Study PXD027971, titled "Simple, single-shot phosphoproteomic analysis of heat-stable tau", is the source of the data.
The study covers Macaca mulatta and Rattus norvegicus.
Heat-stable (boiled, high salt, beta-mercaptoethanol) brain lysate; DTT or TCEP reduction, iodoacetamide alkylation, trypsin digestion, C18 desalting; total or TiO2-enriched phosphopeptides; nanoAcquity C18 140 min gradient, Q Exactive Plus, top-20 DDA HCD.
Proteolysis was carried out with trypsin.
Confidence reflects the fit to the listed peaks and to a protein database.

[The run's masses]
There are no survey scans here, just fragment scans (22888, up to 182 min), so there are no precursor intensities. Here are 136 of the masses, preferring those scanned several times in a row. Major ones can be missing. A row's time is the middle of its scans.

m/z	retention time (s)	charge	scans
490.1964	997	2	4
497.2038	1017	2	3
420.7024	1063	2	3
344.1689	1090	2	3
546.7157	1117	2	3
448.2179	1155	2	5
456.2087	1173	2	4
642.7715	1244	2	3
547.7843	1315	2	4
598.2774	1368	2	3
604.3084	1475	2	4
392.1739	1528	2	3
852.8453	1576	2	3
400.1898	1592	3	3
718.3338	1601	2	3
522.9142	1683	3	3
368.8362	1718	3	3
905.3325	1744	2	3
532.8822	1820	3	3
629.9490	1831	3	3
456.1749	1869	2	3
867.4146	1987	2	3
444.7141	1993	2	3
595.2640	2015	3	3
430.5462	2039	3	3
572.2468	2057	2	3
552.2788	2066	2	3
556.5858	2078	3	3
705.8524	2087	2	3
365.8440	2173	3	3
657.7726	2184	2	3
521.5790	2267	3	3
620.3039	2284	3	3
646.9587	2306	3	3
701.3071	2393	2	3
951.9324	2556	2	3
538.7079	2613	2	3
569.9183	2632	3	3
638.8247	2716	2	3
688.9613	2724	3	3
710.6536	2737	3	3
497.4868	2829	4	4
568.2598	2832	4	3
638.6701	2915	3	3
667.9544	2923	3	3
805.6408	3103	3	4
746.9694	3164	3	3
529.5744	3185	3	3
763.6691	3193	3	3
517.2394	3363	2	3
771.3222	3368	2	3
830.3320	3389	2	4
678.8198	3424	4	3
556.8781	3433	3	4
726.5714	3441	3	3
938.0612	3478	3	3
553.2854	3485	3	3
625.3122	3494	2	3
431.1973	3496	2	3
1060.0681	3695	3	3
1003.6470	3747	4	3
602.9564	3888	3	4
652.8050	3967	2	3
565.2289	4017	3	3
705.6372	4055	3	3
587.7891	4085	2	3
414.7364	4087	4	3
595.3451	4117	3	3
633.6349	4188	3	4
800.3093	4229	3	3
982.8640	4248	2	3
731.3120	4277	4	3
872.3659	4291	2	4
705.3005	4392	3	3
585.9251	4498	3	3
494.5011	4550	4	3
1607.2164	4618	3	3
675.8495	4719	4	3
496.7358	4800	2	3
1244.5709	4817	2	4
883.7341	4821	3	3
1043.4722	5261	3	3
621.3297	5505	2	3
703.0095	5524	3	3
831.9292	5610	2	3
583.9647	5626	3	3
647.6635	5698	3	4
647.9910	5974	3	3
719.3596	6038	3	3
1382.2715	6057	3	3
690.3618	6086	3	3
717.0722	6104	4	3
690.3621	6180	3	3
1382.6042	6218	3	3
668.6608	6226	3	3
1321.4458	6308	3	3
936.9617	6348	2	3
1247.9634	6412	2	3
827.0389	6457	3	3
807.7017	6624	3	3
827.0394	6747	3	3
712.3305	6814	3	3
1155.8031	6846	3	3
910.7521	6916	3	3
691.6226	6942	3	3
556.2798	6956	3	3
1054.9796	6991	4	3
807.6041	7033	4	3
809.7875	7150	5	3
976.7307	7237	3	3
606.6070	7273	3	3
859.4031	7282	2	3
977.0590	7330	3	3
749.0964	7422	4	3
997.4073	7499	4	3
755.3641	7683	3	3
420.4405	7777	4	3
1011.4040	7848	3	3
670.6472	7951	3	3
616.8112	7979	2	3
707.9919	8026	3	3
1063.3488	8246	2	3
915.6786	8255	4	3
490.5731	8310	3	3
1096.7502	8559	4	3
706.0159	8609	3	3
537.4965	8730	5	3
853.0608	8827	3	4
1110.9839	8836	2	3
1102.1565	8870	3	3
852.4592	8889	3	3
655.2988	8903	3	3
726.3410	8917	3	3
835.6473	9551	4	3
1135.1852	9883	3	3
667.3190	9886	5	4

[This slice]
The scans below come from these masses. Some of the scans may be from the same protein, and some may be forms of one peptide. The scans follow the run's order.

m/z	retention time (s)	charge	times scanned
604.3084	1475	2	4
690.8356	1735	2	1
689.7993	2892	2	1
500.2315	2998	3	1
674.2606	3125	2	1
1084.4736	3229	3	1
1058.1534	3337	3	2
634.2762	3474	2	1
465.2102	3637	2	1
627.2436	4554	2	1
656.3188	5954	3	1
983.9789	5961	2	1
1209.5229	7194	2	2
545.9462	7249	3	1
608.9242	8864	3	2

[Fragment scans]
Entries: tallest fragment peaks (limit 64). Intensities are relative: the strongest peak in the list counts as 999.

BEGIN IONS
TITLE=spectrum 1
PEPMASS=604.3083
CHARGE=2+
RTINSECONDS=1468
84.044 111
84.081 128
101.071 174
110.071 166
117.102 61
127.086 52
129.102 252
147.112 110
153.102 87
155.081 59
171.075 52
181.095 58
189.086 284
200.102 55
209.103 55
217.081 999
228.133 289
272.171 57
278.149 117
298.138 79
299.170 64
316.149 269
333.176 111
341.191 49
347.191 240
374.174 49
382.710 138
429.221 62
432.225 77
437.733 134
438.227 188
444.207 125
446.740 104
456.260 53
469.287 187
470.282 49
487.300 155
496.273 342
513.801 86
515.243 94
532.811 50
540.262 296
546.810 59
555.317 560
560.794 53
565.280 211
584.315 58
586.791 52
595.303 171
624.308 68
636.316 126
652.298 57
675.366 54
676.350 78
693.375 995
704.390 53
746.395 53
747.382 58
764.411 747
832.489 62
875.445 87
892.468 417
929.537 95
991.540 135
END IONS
Fragment assignments: nothing assigned
Rank 1: unidentified

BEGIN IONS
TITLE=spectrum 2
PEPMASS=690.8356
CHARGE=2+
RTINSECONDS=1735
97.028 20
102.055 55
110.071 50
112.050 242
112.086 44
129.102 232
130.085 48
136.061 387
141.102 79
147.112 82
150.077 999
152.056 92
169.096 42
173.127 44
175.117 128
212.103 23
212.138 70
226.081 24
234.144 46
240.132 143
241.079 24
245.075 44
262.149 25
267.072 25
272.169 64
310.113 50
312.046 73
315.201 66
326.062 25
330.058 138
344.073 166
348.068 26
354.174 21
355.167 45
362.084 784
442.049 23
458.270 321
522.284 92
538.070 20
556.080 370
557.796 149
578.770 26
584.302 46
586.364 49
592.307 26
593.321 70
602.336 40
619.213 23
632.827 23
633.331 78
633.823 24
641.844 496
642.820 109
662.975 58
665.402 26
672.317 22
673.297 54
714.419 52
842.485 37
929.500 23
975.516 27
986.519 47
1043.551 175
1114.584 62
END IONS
Fragment assignments: 112.086 = Imm-R-17; 169.096 = b2-98; 175.117 = y1; 240.132 = b3-98; 262.149 = y2; 267.072 = b2; 310.113 = a3; 354.174 = b5-98; 458.270 = y4; 522.284 = y10^2; 557.796 = y11^2; 586.364 = y5; 641.844 = prec-98^2; 714.419 = y6; 842.485 = y7; 929.500 = y8; 986.519 = y9; 1043.551 = y10; 1114.584 = y11
Rank 1: S[+79.9663]VAGGSQQKPVSR
Est. probability: 0.99
Next best: none found
From: Proline rich 36 (Prr36, D3ZUH5, Rattus norvegicus)

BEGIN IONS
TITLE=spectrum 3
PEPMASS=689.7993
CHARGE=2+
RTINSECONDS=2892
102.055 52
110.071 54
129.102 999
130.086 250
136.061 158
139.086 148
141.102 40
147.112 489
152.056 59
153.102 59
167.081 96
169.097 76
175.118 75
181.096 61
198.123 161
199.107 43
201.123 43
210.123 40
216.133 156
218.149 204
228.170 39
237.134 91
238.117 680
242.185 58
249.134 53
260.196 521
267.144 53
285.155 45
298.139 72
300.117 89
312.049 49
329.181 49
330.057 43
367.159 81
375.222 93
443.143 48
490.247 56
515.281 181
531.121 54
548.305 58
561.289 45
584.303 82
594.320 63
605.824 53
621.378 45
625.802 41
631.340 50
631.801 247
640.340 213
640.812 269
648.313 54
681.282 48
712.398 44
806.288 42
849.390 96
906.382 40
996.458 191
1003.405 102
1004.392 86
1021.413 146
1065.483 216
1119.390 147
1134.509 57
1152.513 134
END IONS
Fragment assignments: 129.102 = y1-18; 130.086 = y1-17; 147.112 = y1; 198.123 = b2-18; 199.107 = b2-17; 216.133 = b2; 242.185 = y2-18; 260.196 = y2; 285.155 = b3-98; 375.222 = y3; 490.247 = y4; 561.289 = y5; 640.812 = prec-98^2; 648.313 = y6; 681.282 = prec-17^2; 849.390 = y8; 906.382 = b9-98; 996.458 = y9; 1021.413 = b10-98; 1065.483 = y10-98; 1119.390 = b10; 1134.509 = b11-98; 1152.513 = y11-98
Rank 1: KSS[+79.9663]FSNSADDIK
Est. probability: 0.98
Next best: none found
From: Cbx5 protein (Cbx5, B2RYU7, Rattus norvegicus)

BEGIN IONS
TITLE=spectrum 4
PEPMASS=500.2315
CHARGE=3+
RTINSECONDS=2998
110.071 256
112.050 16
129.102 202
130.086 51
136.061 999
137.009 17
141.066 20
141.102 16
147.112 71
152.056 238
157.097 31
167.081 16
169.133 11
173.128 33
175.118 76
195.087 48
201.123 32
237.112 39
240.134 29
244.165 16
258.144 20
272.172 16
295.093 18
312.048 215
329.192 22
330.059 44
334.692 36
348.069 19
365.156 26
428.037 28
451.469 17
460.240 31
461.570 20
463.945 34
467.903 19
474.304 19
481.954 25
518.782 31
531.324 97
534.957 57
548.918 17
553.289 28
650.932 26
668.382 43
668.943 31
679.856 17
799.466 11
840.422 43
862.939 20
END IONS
Fragment assignments: 110.071 = Imm-H; 175.118 = y1; 195.087 = b2; 240.134 = int GSL-18; 258.144 = int GSL; 334.692 = y6^2; 365.156 = b4-98; 474.304 = y4; 518.782 = y10^2; 531.324 = y5; 553.289 = y11-98^2; 668.382 = y6; 840.422 = y8
Rank 1: HGTS[+79.9663]PVGDHGSLVR
Est. probability: 0.98
Next best: none found
From: Potassium voltage-gated channel subfamily KQT member 2 (Kcnq2, O88943, Rattus norvegicus)

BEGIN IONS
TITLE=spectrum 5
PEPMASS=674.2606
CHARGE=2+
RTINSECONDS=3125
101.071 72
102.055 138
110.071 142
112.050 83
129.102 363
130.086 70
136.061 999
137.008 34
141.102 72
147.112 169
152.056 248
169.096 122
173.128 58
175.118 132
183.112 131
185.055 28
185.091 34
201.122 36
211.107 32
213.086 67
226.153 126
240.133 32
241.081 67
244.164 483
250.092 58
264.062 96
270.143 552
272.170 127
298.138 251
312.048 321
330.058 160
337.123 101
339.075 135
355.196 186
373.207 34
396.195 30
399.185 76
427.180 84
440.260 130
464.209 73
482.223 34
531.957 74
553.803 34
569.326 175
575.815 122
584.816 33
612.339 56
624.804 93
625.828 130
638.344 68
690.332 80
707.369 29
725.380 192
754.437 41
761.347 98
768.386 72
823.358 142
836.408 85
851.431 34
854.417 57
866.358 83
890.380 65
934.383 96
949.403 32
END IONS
Fragment assignments: 102.055 = Imm-E; 129.102 = y1-18; 130.086 = y1-17; 147.112 = y1; 185.055 = b2-98; 226.153 = y2-18; 244.164 = y2; 298.138 = b3-98; 355.196 = y3-18; 373.207 = y3; 427.180 = b4-98; 569.326 = y5; 638.344 = y6-98; 725.380 = y7-98; 823.358 = y7; 854.417 = y8-98; 934.383 = y8-18
Rank 1: DS[+79.9663]LESS[+79.9663]PVEPK
Est. probability: 0.95
Next best: DS[+79.9663]LES[+79.9663]SPVEPK, 0.05
From: Ankyrin 2 (ANK2, F7H4E8, Macaca mulatta)

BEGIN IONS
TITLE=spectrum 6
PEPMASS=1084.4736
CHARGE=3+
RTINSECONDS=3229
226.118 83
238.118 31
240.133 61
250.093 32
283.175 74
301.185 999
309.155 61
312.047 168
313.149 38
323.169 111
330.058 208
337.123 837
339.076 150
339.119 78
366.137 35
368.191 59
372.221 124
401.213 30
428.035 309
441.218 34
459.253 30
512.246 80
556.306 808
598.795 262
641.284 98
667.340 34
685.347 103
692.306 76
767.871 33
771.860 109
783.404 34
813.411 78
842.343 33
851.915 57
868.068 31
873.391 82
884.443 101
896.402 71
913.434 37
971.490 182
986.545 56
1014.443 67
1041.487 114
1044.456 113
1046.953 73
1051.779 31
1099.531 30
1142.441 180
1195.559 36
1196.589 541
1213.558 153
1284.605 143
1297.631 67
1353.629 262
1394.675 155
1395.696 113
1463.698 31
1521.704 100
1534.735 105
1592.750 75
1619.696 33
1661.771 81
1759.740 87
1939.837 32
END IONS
Fragment assignments: 226.118 = int PQ; 240.133 = int PAA; 283.175 = y3-18; 301.185 = y3; 313.149 = int PQS; 368.191 = int PAAQ; 372.221 = y4; 459.253 = y5; 512.246 = b10-18^2; 556.306 = y6; 598.795 = y12^2; 641.284 = int PQSAQE; 667.340 = y7-18; 685.347 = y7; 767.871 = y16-98^2; 783.404 = b8; 813.411 = y8; 851.915 = y18-98^2; 884.443 = y9; 971.490 = y10; 1041.487 = b10; 1099.531 = y11; 1195.559 = b12-18; 1196.589 = y12; 1213.558 = b12; 1284.605 = b13; 1297.631 = y13; 1353.629 = b14-98; 1394.675 = y14; 1463.698 = y15-98; 1521.704 = b16-98; 1534.735 = y16-98; 1592.750 = b17-98; 1619.696 = b16; 1759.740 = b18-98
Rank 1: AKPAAQSEEETAAS[+79.9663]PAAS[+79.9663]PTPQSAQEPSAPGK
Est. probability: 0.99
Next best: none found
From: Eukaryotic translation initiation factor 3 subunit B (Eif3b, Q4G061, Rattus norvegicus)

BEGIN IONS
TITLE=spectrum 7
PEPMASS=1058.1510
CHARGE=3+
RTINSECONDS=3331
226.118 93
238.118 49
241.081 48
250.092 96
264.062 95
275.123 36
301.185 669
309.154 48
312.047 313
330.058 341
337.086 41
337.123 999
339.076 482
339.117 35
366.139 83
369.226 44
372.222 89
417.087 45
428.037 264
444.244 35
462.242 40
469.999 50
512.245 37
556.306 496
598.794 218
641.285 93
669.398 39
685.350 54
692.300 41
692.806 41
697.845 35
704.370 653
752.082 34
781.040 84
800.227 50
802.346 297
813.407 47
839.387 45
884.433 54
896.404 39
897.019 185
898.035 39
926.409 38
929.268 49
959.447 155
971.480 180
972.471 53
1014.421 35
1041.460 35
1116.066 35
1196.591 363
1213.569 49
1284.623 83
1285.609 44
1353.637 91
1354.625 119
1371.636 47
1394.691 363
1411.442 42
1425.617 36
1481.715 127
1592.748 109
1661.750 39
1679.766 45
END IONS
Fragment assignments: 226.118 = int APG; 301.185 = y3; 372.222 = y4; 512.245 = b10-18^2; 556.306 = y6; 598.794 = y12^2; 641.285 = int PQSAQE; 685.350 = y7; 697.845 = y14^2; 813.407 = y8; 884.433 = y9; 971.480 = y10; 1196.591 = y12; 1213.569 = b12; 1353.637 = b14-98; 1394.691 = y14; 1481.715 = y15; 1592.748 = b17-98; 1679.766 = b18-98
Rank 1: AKPAAQSEEETAAS[+79.9663]PAASPTPQSAQEPSAPGK as its M+1 isotope
Est. probability: 0.85
Next best: none of these, 0.15
From: Eukaryotic translation initiation factor 3 subunit B (Eif3b, Q4G061, Rattus norvegicus)

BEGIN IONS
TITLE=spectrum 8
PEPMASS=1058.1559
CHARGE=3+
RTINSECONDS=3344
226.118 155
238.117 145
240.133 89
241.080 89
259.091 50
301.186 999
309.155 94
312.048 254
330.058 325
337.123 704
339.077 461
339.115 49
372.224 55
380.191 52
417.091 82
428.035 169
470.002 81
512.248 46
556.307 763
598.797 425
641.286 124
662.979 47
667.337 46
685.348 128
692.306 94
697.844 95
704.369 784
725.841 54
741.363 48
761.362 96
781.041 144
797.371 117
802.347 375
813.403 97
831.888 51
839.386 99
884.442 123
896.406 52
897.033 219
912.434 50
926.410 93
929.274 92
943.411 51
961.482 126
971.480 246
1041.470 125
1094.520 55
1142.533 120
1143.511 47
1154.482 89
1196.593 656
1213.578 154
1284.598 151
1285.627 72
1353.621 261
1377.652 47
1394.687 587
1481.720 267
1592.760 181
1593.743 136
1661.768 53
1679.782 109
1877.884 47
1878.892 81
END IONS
Fragment assignments: 226.118 = int PQ; 240.133 = int PAA; 241.080 = int EE-18; 259.091 = int EE; 301.186 = y3; 372.224 = y4; 512.248 = b10-18^2; 556.307 = y6; 598.797 = y12^2; 641.286 = int PQSAQE; 667.337 = y7-18; 685.348 = y7; 697.844 = y14^2; 725.841 = b15-98^2; 741.363 = y15^2; 761.362 = b16-98^2; 813.403 = y8; 884.442 = y9; 912.434 = b9; 971.480 = y10; 1041.470 = b10; 1142.533 = b11; 1196.593 = y12; 1213.578 = b12; 1284.598 = b13; 1353.621 = b14-98; 1377.652 = y14-17; 1394.687 = y14; 1481.720 = y15; 1592.760 = b17-98; 1679.782 = b18-98; 1877.884 = b20-98; 1878.892 = b20-98 isotope
Rank 1: AKPAAQSEEETAAS[+79.9663]PAASPTPQSAQEPSAPGK as its M+1 isotope
Est. probability: 0.99
Next best: none found
From: Eukaryotic translation initiation factor 3 subunit B (Eif3b, Q4G061, Rattus norvegicus)

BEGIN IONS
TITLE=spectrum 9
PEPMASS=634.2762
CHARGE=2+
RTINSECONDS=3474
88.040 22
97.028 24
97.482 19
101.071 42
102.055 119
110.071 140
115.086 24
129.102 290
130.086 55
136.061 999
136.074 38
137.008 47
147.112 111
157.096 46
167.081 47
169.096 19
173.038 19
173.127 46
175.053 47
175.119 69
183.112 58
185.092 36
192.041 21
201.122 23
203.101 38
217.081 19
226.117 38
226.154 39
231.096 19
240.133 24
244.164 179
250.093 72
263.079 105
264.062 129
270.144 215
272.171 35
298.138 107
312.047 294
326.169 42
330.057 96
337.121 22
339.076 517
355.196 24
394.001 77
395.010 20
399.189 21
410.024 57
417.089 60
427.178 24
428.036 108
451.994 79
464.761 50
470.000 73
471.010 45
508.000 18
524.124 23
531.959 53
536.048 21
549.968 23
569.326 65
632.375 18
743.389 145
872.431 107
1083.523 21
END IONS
Compared with scan 5, the neutral mass is about 79.97 Da lighter. Shared peaks include that scan's y1, y2 and y5. Moved by the same mass: that scan's y7 to 743.389.
Fragment assignments: 88.040 = a1; 102.055 = Imm-E; 129.102 = y1-18; 130.086 = y1-17; 147.112 = y1; 226.154 = y2-18; 244.164 = y2; 298.138 = b3-98; 355.196 = y3-18; 427.178 = b4-98; 569.326 = y5; 743.389 = y7; 872.431 = y8
Rank 1: DS[+79.9663]LESSPVEPK
Est. probability: 0.99
Next best: none found
From: Ankyrin 2 (ANK2, F7H4E8, Macaca mulatta)

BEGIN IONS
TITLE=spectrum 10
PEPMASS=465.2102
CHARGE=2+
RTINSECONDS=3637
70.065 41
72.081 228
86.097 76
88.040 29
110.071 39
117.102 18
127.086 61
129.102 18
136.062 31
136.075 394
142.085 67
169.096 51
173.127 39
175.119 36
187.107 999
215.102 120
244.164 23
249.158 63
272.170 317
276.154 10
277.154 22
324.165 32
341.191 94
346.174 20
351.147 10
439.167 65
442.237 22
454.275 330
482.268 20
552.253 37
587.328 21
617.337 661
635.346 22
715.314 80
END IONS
Fragment assignments: 70.065 = Imm-P; 72.081 = Imm-V; 86.097 = Imm-L/I; 88.040 = a1; 136.075 = Imm-Y; 175.119 = y1; 187.107 = a2; 215.102 = b2; 249.158 = int YL-28; 272.170 = y2; 277.154 = int YL; 341.191 = y3-98; 439.167 = y3; 454.275 = y4-98; 552.253 = y4; 617.337 = y5-98; 715.314 = y5
Rank 1: DVYLS[+79.9663]PR
Est. probability: 0.99
Next best: none found
From: RNA-binding motif protein, X chromosome (Rbmx, Q4V898, Rattus norvegicus) (or a close relative)

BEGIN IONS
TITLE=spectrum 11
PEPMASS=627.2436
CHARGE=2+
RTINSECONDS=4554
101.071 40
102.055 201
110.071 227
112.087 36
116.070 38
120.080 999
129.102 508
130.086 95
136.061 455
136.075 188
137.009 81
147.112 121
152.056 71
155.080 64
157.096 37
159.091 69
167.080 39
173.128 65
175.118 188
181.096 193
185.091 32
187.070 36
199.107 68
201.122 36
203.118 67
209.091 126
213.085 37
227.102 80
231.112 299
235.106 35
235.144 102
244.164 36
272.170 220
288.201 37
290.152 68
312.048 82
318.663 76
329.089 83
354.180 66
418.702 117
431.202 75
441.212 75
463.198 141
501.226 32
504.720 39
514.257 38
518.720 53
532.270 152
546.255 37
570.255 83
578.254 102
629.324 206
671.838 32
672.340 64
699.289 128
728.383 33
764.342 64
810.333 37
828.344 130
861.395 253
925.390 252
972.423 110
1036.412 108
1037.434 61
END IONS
Fragment assignments: 102.055 = Imm-E; 120.080 = Imm-F; 129.102 = y1-18; 130.086 = y1-17; 147.112 = y1; 231.112 = b2-98; 329.089 = b2; 431.202 = y7-64^2; 441.212 = y3; 463.198 = y7^2; 504.720 = y8-98^2; 570.255 = y4; 578.254 = prec-98^2; 699.289 = y5; 764.342 = y6-64; 810.333 = y6-18; 828.344 = y6; 861.395 = y7-64; 925.390 = y7
Rank 1: FT[+79.9663]PEEEM[+15.9949]FK
Est. probability: 0.99
Next best: none found
From: Ankyrin 2 (ANK2, F7H4E8, Macaca mulatta)

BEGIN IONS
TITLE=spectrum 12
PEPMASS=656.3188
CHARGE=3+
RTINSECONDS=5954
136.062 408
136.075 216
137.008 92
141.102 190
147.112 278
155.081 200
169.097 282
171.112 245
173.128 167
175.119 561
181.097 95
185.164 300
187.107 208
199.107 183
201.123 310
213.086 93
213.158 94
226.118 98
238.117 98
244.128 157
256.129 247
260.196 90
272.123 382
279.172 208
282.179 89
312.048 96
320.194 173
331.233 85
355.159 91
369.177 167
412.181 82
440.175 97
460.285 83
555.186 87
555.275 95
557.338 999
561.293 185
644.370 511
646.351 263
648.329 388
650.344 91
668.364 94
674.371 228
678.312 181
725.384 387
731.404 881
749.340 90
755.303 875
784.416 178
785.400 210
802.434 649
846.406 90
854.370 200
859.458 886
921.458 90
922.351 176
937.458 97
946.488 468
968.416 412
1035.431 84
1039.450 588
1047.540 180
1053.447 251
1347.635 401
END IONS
Fragment assignments: 141.102 = int PA-28; 155.081 = int GP; 169.097 = int PA; 171.112 = int LG; 173.128 = int LS-28; 175.119 = y1; 181.097 = int PT-18; 185.164 = a2; 199.107 = int PT; 201.123 = int LS; 213.158 = b2; 238.117 = int GPT-18; 256.129 = int GPT; 272.123 = int SSP; 279.172 = y5^2; 282.179 = b3-18; 460.285 = y4; 555.275 = b6-98; 557.338 = y5; 644.370 = y6; 668.364 = b7-98; 725.384 = b8-98; 731.404 = y7; 802.434 = y8; 859.458 = y9; 946.488 = y10; 1047.540 = y11
Rank 1: VLSADS[+79.9663]LGPTSGASSPAITR
Est. probability: 0.60
Next best: VLS[+79.9663]ADSLGPTSGASSPAITR, 0.35
From: Proline rich 36 (Prr36, D3ZUH5, Rattus norvegicus)

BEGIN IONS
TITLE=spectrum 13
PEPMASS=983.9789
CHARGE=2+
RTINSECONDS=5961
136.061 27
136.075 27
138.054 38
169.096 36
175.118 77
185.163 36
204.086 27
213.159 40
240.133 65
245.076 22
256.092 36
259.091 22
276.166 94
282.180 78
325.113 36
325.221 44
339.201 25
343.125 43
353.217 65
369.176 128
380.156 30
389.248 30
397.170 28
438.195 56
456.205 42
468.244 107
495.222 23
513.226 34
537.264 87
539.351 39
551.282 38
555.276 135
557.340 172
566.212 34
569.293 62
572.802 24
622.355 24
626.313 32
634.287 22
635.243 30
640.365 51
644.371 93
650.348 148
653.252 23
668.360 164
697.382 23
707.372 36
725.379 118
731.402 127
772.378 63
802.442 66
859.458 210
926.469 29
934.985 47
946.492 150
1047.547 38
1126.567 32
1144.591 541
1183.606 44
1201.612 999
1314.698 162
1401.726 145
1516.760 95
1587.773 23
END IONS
Fragment assignments: 169.096 = int PA; 175.118 = y1; 185.163 = a2; 213.159 = b2; 276.166 = y2; 282.180 = b3-98; 353.217 = b4-98; 380.156 = b3; 389.248 = y3; 468.244 = b5-98; 555.276 = b6-98; 557.340 = y5; 572.802 = y12^2; 635.243 = b6-18; 644.371 = y6; 653.252 = b6; 668.360 = b7-98; 725.379 = b8-98; 731.402 = y7; 802.442 = y8; 859.458 = y9; 934.985 = prec-98^2; 946.492 = y10; 1047.547 = y11; 1144.591 = y12; 1183.606 = y13-18; 1201.612 = y13; 1314.698 = y14; 1401.726 = y15; 1516.760 = y16
Rank 1: VLS[+79.9663]ADSLGPTSGASSPAITR
Est. probability: 0.99
Next best: none found
From: Proline rich 36 (Prr36, D3ZUH5, Rattus norvegicus)

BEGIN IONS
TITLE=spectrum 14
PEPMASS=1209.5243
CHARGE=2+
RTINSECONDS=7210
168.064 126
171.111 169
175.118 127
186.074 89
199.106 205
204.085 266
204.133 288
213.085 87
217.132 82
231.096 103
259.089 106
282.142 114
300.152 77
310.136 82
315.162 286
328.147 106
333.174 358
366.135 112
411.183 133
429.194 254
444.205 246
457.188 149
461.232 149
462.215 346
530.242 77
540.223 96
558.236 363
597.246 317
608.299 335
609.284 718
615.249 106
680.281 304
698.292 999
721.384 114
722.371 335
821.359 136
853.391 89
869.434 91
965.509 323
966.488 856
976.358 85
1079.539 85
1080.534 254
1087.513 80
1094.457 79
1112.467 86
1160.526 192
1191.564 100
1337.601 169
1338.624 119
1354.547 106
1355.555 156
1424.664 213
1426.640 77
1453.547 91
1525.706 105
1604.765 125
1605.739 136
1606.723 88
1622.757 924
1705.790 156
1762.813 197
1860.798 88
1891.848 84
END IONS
Fragment assignments: 171.111 = a2; 199.106 = b2; 204.133 = y2; 213.085 = int TE-18; 231.096 = int TE; 259.089 = int EE; 282.142 = b3-18; 300.152 = b3; 310.136 = int PTE-18; 315.162 = y3-18; 328.147 = int PTE; 333.174 = y3; 411.183 = b4-18; 429.194 = b4; 444.205 = y4-18; 457.188 = int PTEE; 462.215 = y4; 530.242 = a5; 540.223 = b5-18; 558.236 = b5; 597.246 = b6-18; 609.284 = y5; 698.292 = b7-18; 722.371 = y6; 869.434 = y7; 966.488 = y8; 976.358 = b9-18; 1080.534 = y9; 1112.467 = b11-98; 1160.526 = prec-98^2; 1191.564 = y10-17; 1424.664 = y12; 1705.790 = y15-98; 1762.813 = y16-98; 1860.798 = y16; 1891.848 = y17-98
Rank 1: TPTEEGTPT[+79.9663]SEQNPFLFQ[+0.9840]EGK
Est. probability: 0.90
Next best: none found
From: Ankyrin 2 (ANK2, F7H4E8, Macaca mulatta)

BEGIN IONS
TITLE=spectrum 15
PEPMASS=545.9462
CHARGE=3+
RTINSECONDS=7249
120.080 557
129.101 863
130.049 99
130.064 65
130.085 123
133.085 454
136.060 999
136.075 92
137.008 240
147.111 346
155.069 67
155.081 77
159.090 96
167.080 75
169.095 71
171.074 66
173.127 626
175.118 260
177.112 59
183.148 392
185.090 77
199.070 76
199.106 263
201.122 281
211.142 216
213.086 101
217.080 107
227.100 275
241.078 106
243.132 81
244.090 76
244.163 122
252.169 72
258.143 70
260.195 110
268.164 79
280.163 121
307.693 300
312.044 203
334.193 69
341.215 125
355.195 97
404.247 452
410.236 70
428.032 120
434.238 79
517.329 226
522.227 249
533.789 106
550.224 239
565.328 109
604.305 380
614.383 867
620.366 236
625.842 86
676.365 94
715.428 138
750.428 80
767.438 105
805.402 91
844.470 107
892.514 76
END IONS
Fragment assignments: 129.101 = y1-18; 130.085 = y1-17; 147.111 = y1; 155.081 = b2-18; 258.143 = int IGS; 260.195 = y2; 268.164 = int PIG; 307.693 = y6^2; 355.195 = int PIGS; 404.247 = y4; 517.329 = y5; 522.227 = a5; 550.224 = b5; 565.328 = b6-98; 614.383 = y6; 715.428 = y7; 844.470 = y8
Rank 1: ATS[+79.9663]PLIEETPIGSIK
Est. probability: 0.75
Next best: AT[+79.9663]SPLIEETPIGSIK, 0.20
From: Ankyrin 2 (ANK2, F7H4E8, Macaca mulatta)

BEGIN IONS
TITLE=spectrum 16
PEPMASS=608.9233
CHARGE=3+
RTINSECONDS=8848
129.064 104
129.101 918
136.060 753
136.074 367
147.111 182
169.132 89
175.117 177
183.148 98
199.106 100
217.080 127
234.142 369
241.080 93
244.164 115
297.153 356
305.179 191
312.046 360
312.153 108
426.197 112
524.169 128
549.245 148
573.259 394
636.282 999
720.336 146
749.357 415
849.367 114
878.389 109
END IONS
Fragment assignments: 129.101 = y1-18; 147.111 = y1; 234.142 = y2; 297.153 = b3-98; 305.179 = y3; 426.197 = b4-98; 524.169 = b4; 549.245 = y5; 573.259 = b5-98; 636.282 = y6; 749.357 = y7; 849.367 = b7-98
Rank 1: NS[+79.9663]IEFFEEISDEASK
Est. probability: 0.99
Next best: none found
From: Ankyrin 2 (ANK2, F7H4E8, Macaca mulatta)

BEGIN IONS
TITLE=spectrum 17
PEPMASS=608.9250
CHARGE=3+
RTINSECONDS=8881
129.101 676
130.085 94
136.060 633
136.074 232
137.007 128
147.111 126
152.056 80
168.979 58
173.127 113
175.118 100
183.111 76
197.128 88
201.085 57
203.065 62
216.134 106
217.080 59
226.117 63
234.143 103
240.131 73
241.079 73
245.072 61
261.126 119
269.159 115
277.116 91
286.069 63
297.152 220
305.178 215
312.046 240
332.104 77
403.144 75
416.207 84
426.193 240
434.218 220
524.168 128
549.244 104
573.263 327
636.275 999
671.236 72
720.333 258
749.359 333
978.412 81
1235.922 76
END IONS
Same precursor as scan 16. The peaks in common include scan 16's b4, y1, y2, y3, y5, y6 and y7.
Fragment assignments: 129.101 = y1-18; 130.085 = y1-17; 147.111 = y1; 201.085 = int EA; 203.065 = int SD; 216.134 = y2-18; 217.080 = int DE-28; 234.143 = y2; 245.072 = int DE; 277.116 = int EF; 297.152 = b3-98; 305.178 = y3; 332.104 = int SDE; 403.144 = int SDEA; 416.207 = y4-18; 426.193 = b4-98; 434.218 = y4; 524.168 = b4; 549.244 = y5; 573.263 = b5-98; 636.275 = y6; 671.236 = b5; 720.333 = b6-98; 749.359 = y7; 978.412 = b8-98
Rank 1: NS[+79.9663]IEFFEEISDEASK
Est. probability: 0.99
Next best: none found
From: Ankyrin 2 (ANK2, F7H4E8, Macaca mulatta)

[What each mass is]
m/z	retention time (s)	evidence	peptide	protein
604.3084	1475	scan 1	unlabelled	-
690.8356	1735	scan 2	S[+79.9663]VAGGSQQKPVSR	Prr36
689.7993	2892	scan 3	KSS[+79.9663]FSNSADDIK	Cbx5
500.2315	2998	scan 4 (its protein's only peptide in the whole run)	HGTS[+79.9663]PVGDHGSLVR	Kcnq2 (rests on one peptide)
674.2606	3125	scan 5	DS[+79.9663]LESS[+79.9663]PVEPK (site uncertain)	ANK2
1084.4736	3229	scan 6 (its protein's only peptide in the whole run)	AKPAAQSEEETAAS[+79.9663]PAAS[+79.9663]PTPQSAQEPSAPGK	Eif3b (rests on one peptide)
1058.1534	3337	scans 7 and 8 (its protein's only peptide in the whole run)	AKPAAQSEEETAAS[+79.9663]PAASPTPQSAQEPSAPGK as its M+1 isotope	Eif3b (rests on one peptide)
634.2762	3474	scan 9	DS[+79.9663]LESSPVEPK	ANK2
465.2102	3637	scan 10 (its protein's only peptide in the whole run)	DVYLS[+79.9663]PR	Rbmx (or a close relative) (rests on one peptide)
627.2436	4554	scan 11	FT[+79.9663]PEEEM[+15.9949]FK	ANK2
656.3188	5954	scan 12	VLSADS[+79.9663]LGPTSGASSPAITR (site uncertain)	Prr36
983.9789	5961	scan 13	VLS[+79.9663]ADSLGPTSGASSPAITR	Prr36
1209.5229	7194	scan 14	TPTEEGTPT[+79.9663]SEQNPFLFQ[+0.9840]EGK	ANK2
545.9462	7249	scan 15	ATS[+79.9663]PLIEETPIGSIK (site uncertain)	ANK2
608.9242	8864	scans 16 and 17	NS[+79.9663]IEFFEEISDEASK	ANK2

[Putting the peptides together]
- Scans 2, 12 and 13: 2 peptides of Proline rich 36 (Prr36, D3ZUH5, Rattus norvegicus). These scans cover residues 171-190 and 241-253 of its 1079 residues.
- Scans 5, 9, 11, 14, 15, 16 and 17: 5 peptides of Ankyrin 2 (ANK2, F7H4E8, Macaca mulatta). These scans cover residues 1749-1763, 2463-2473, 2578-2586, 3083-3103 and 3469-3483 of its 4045 residues.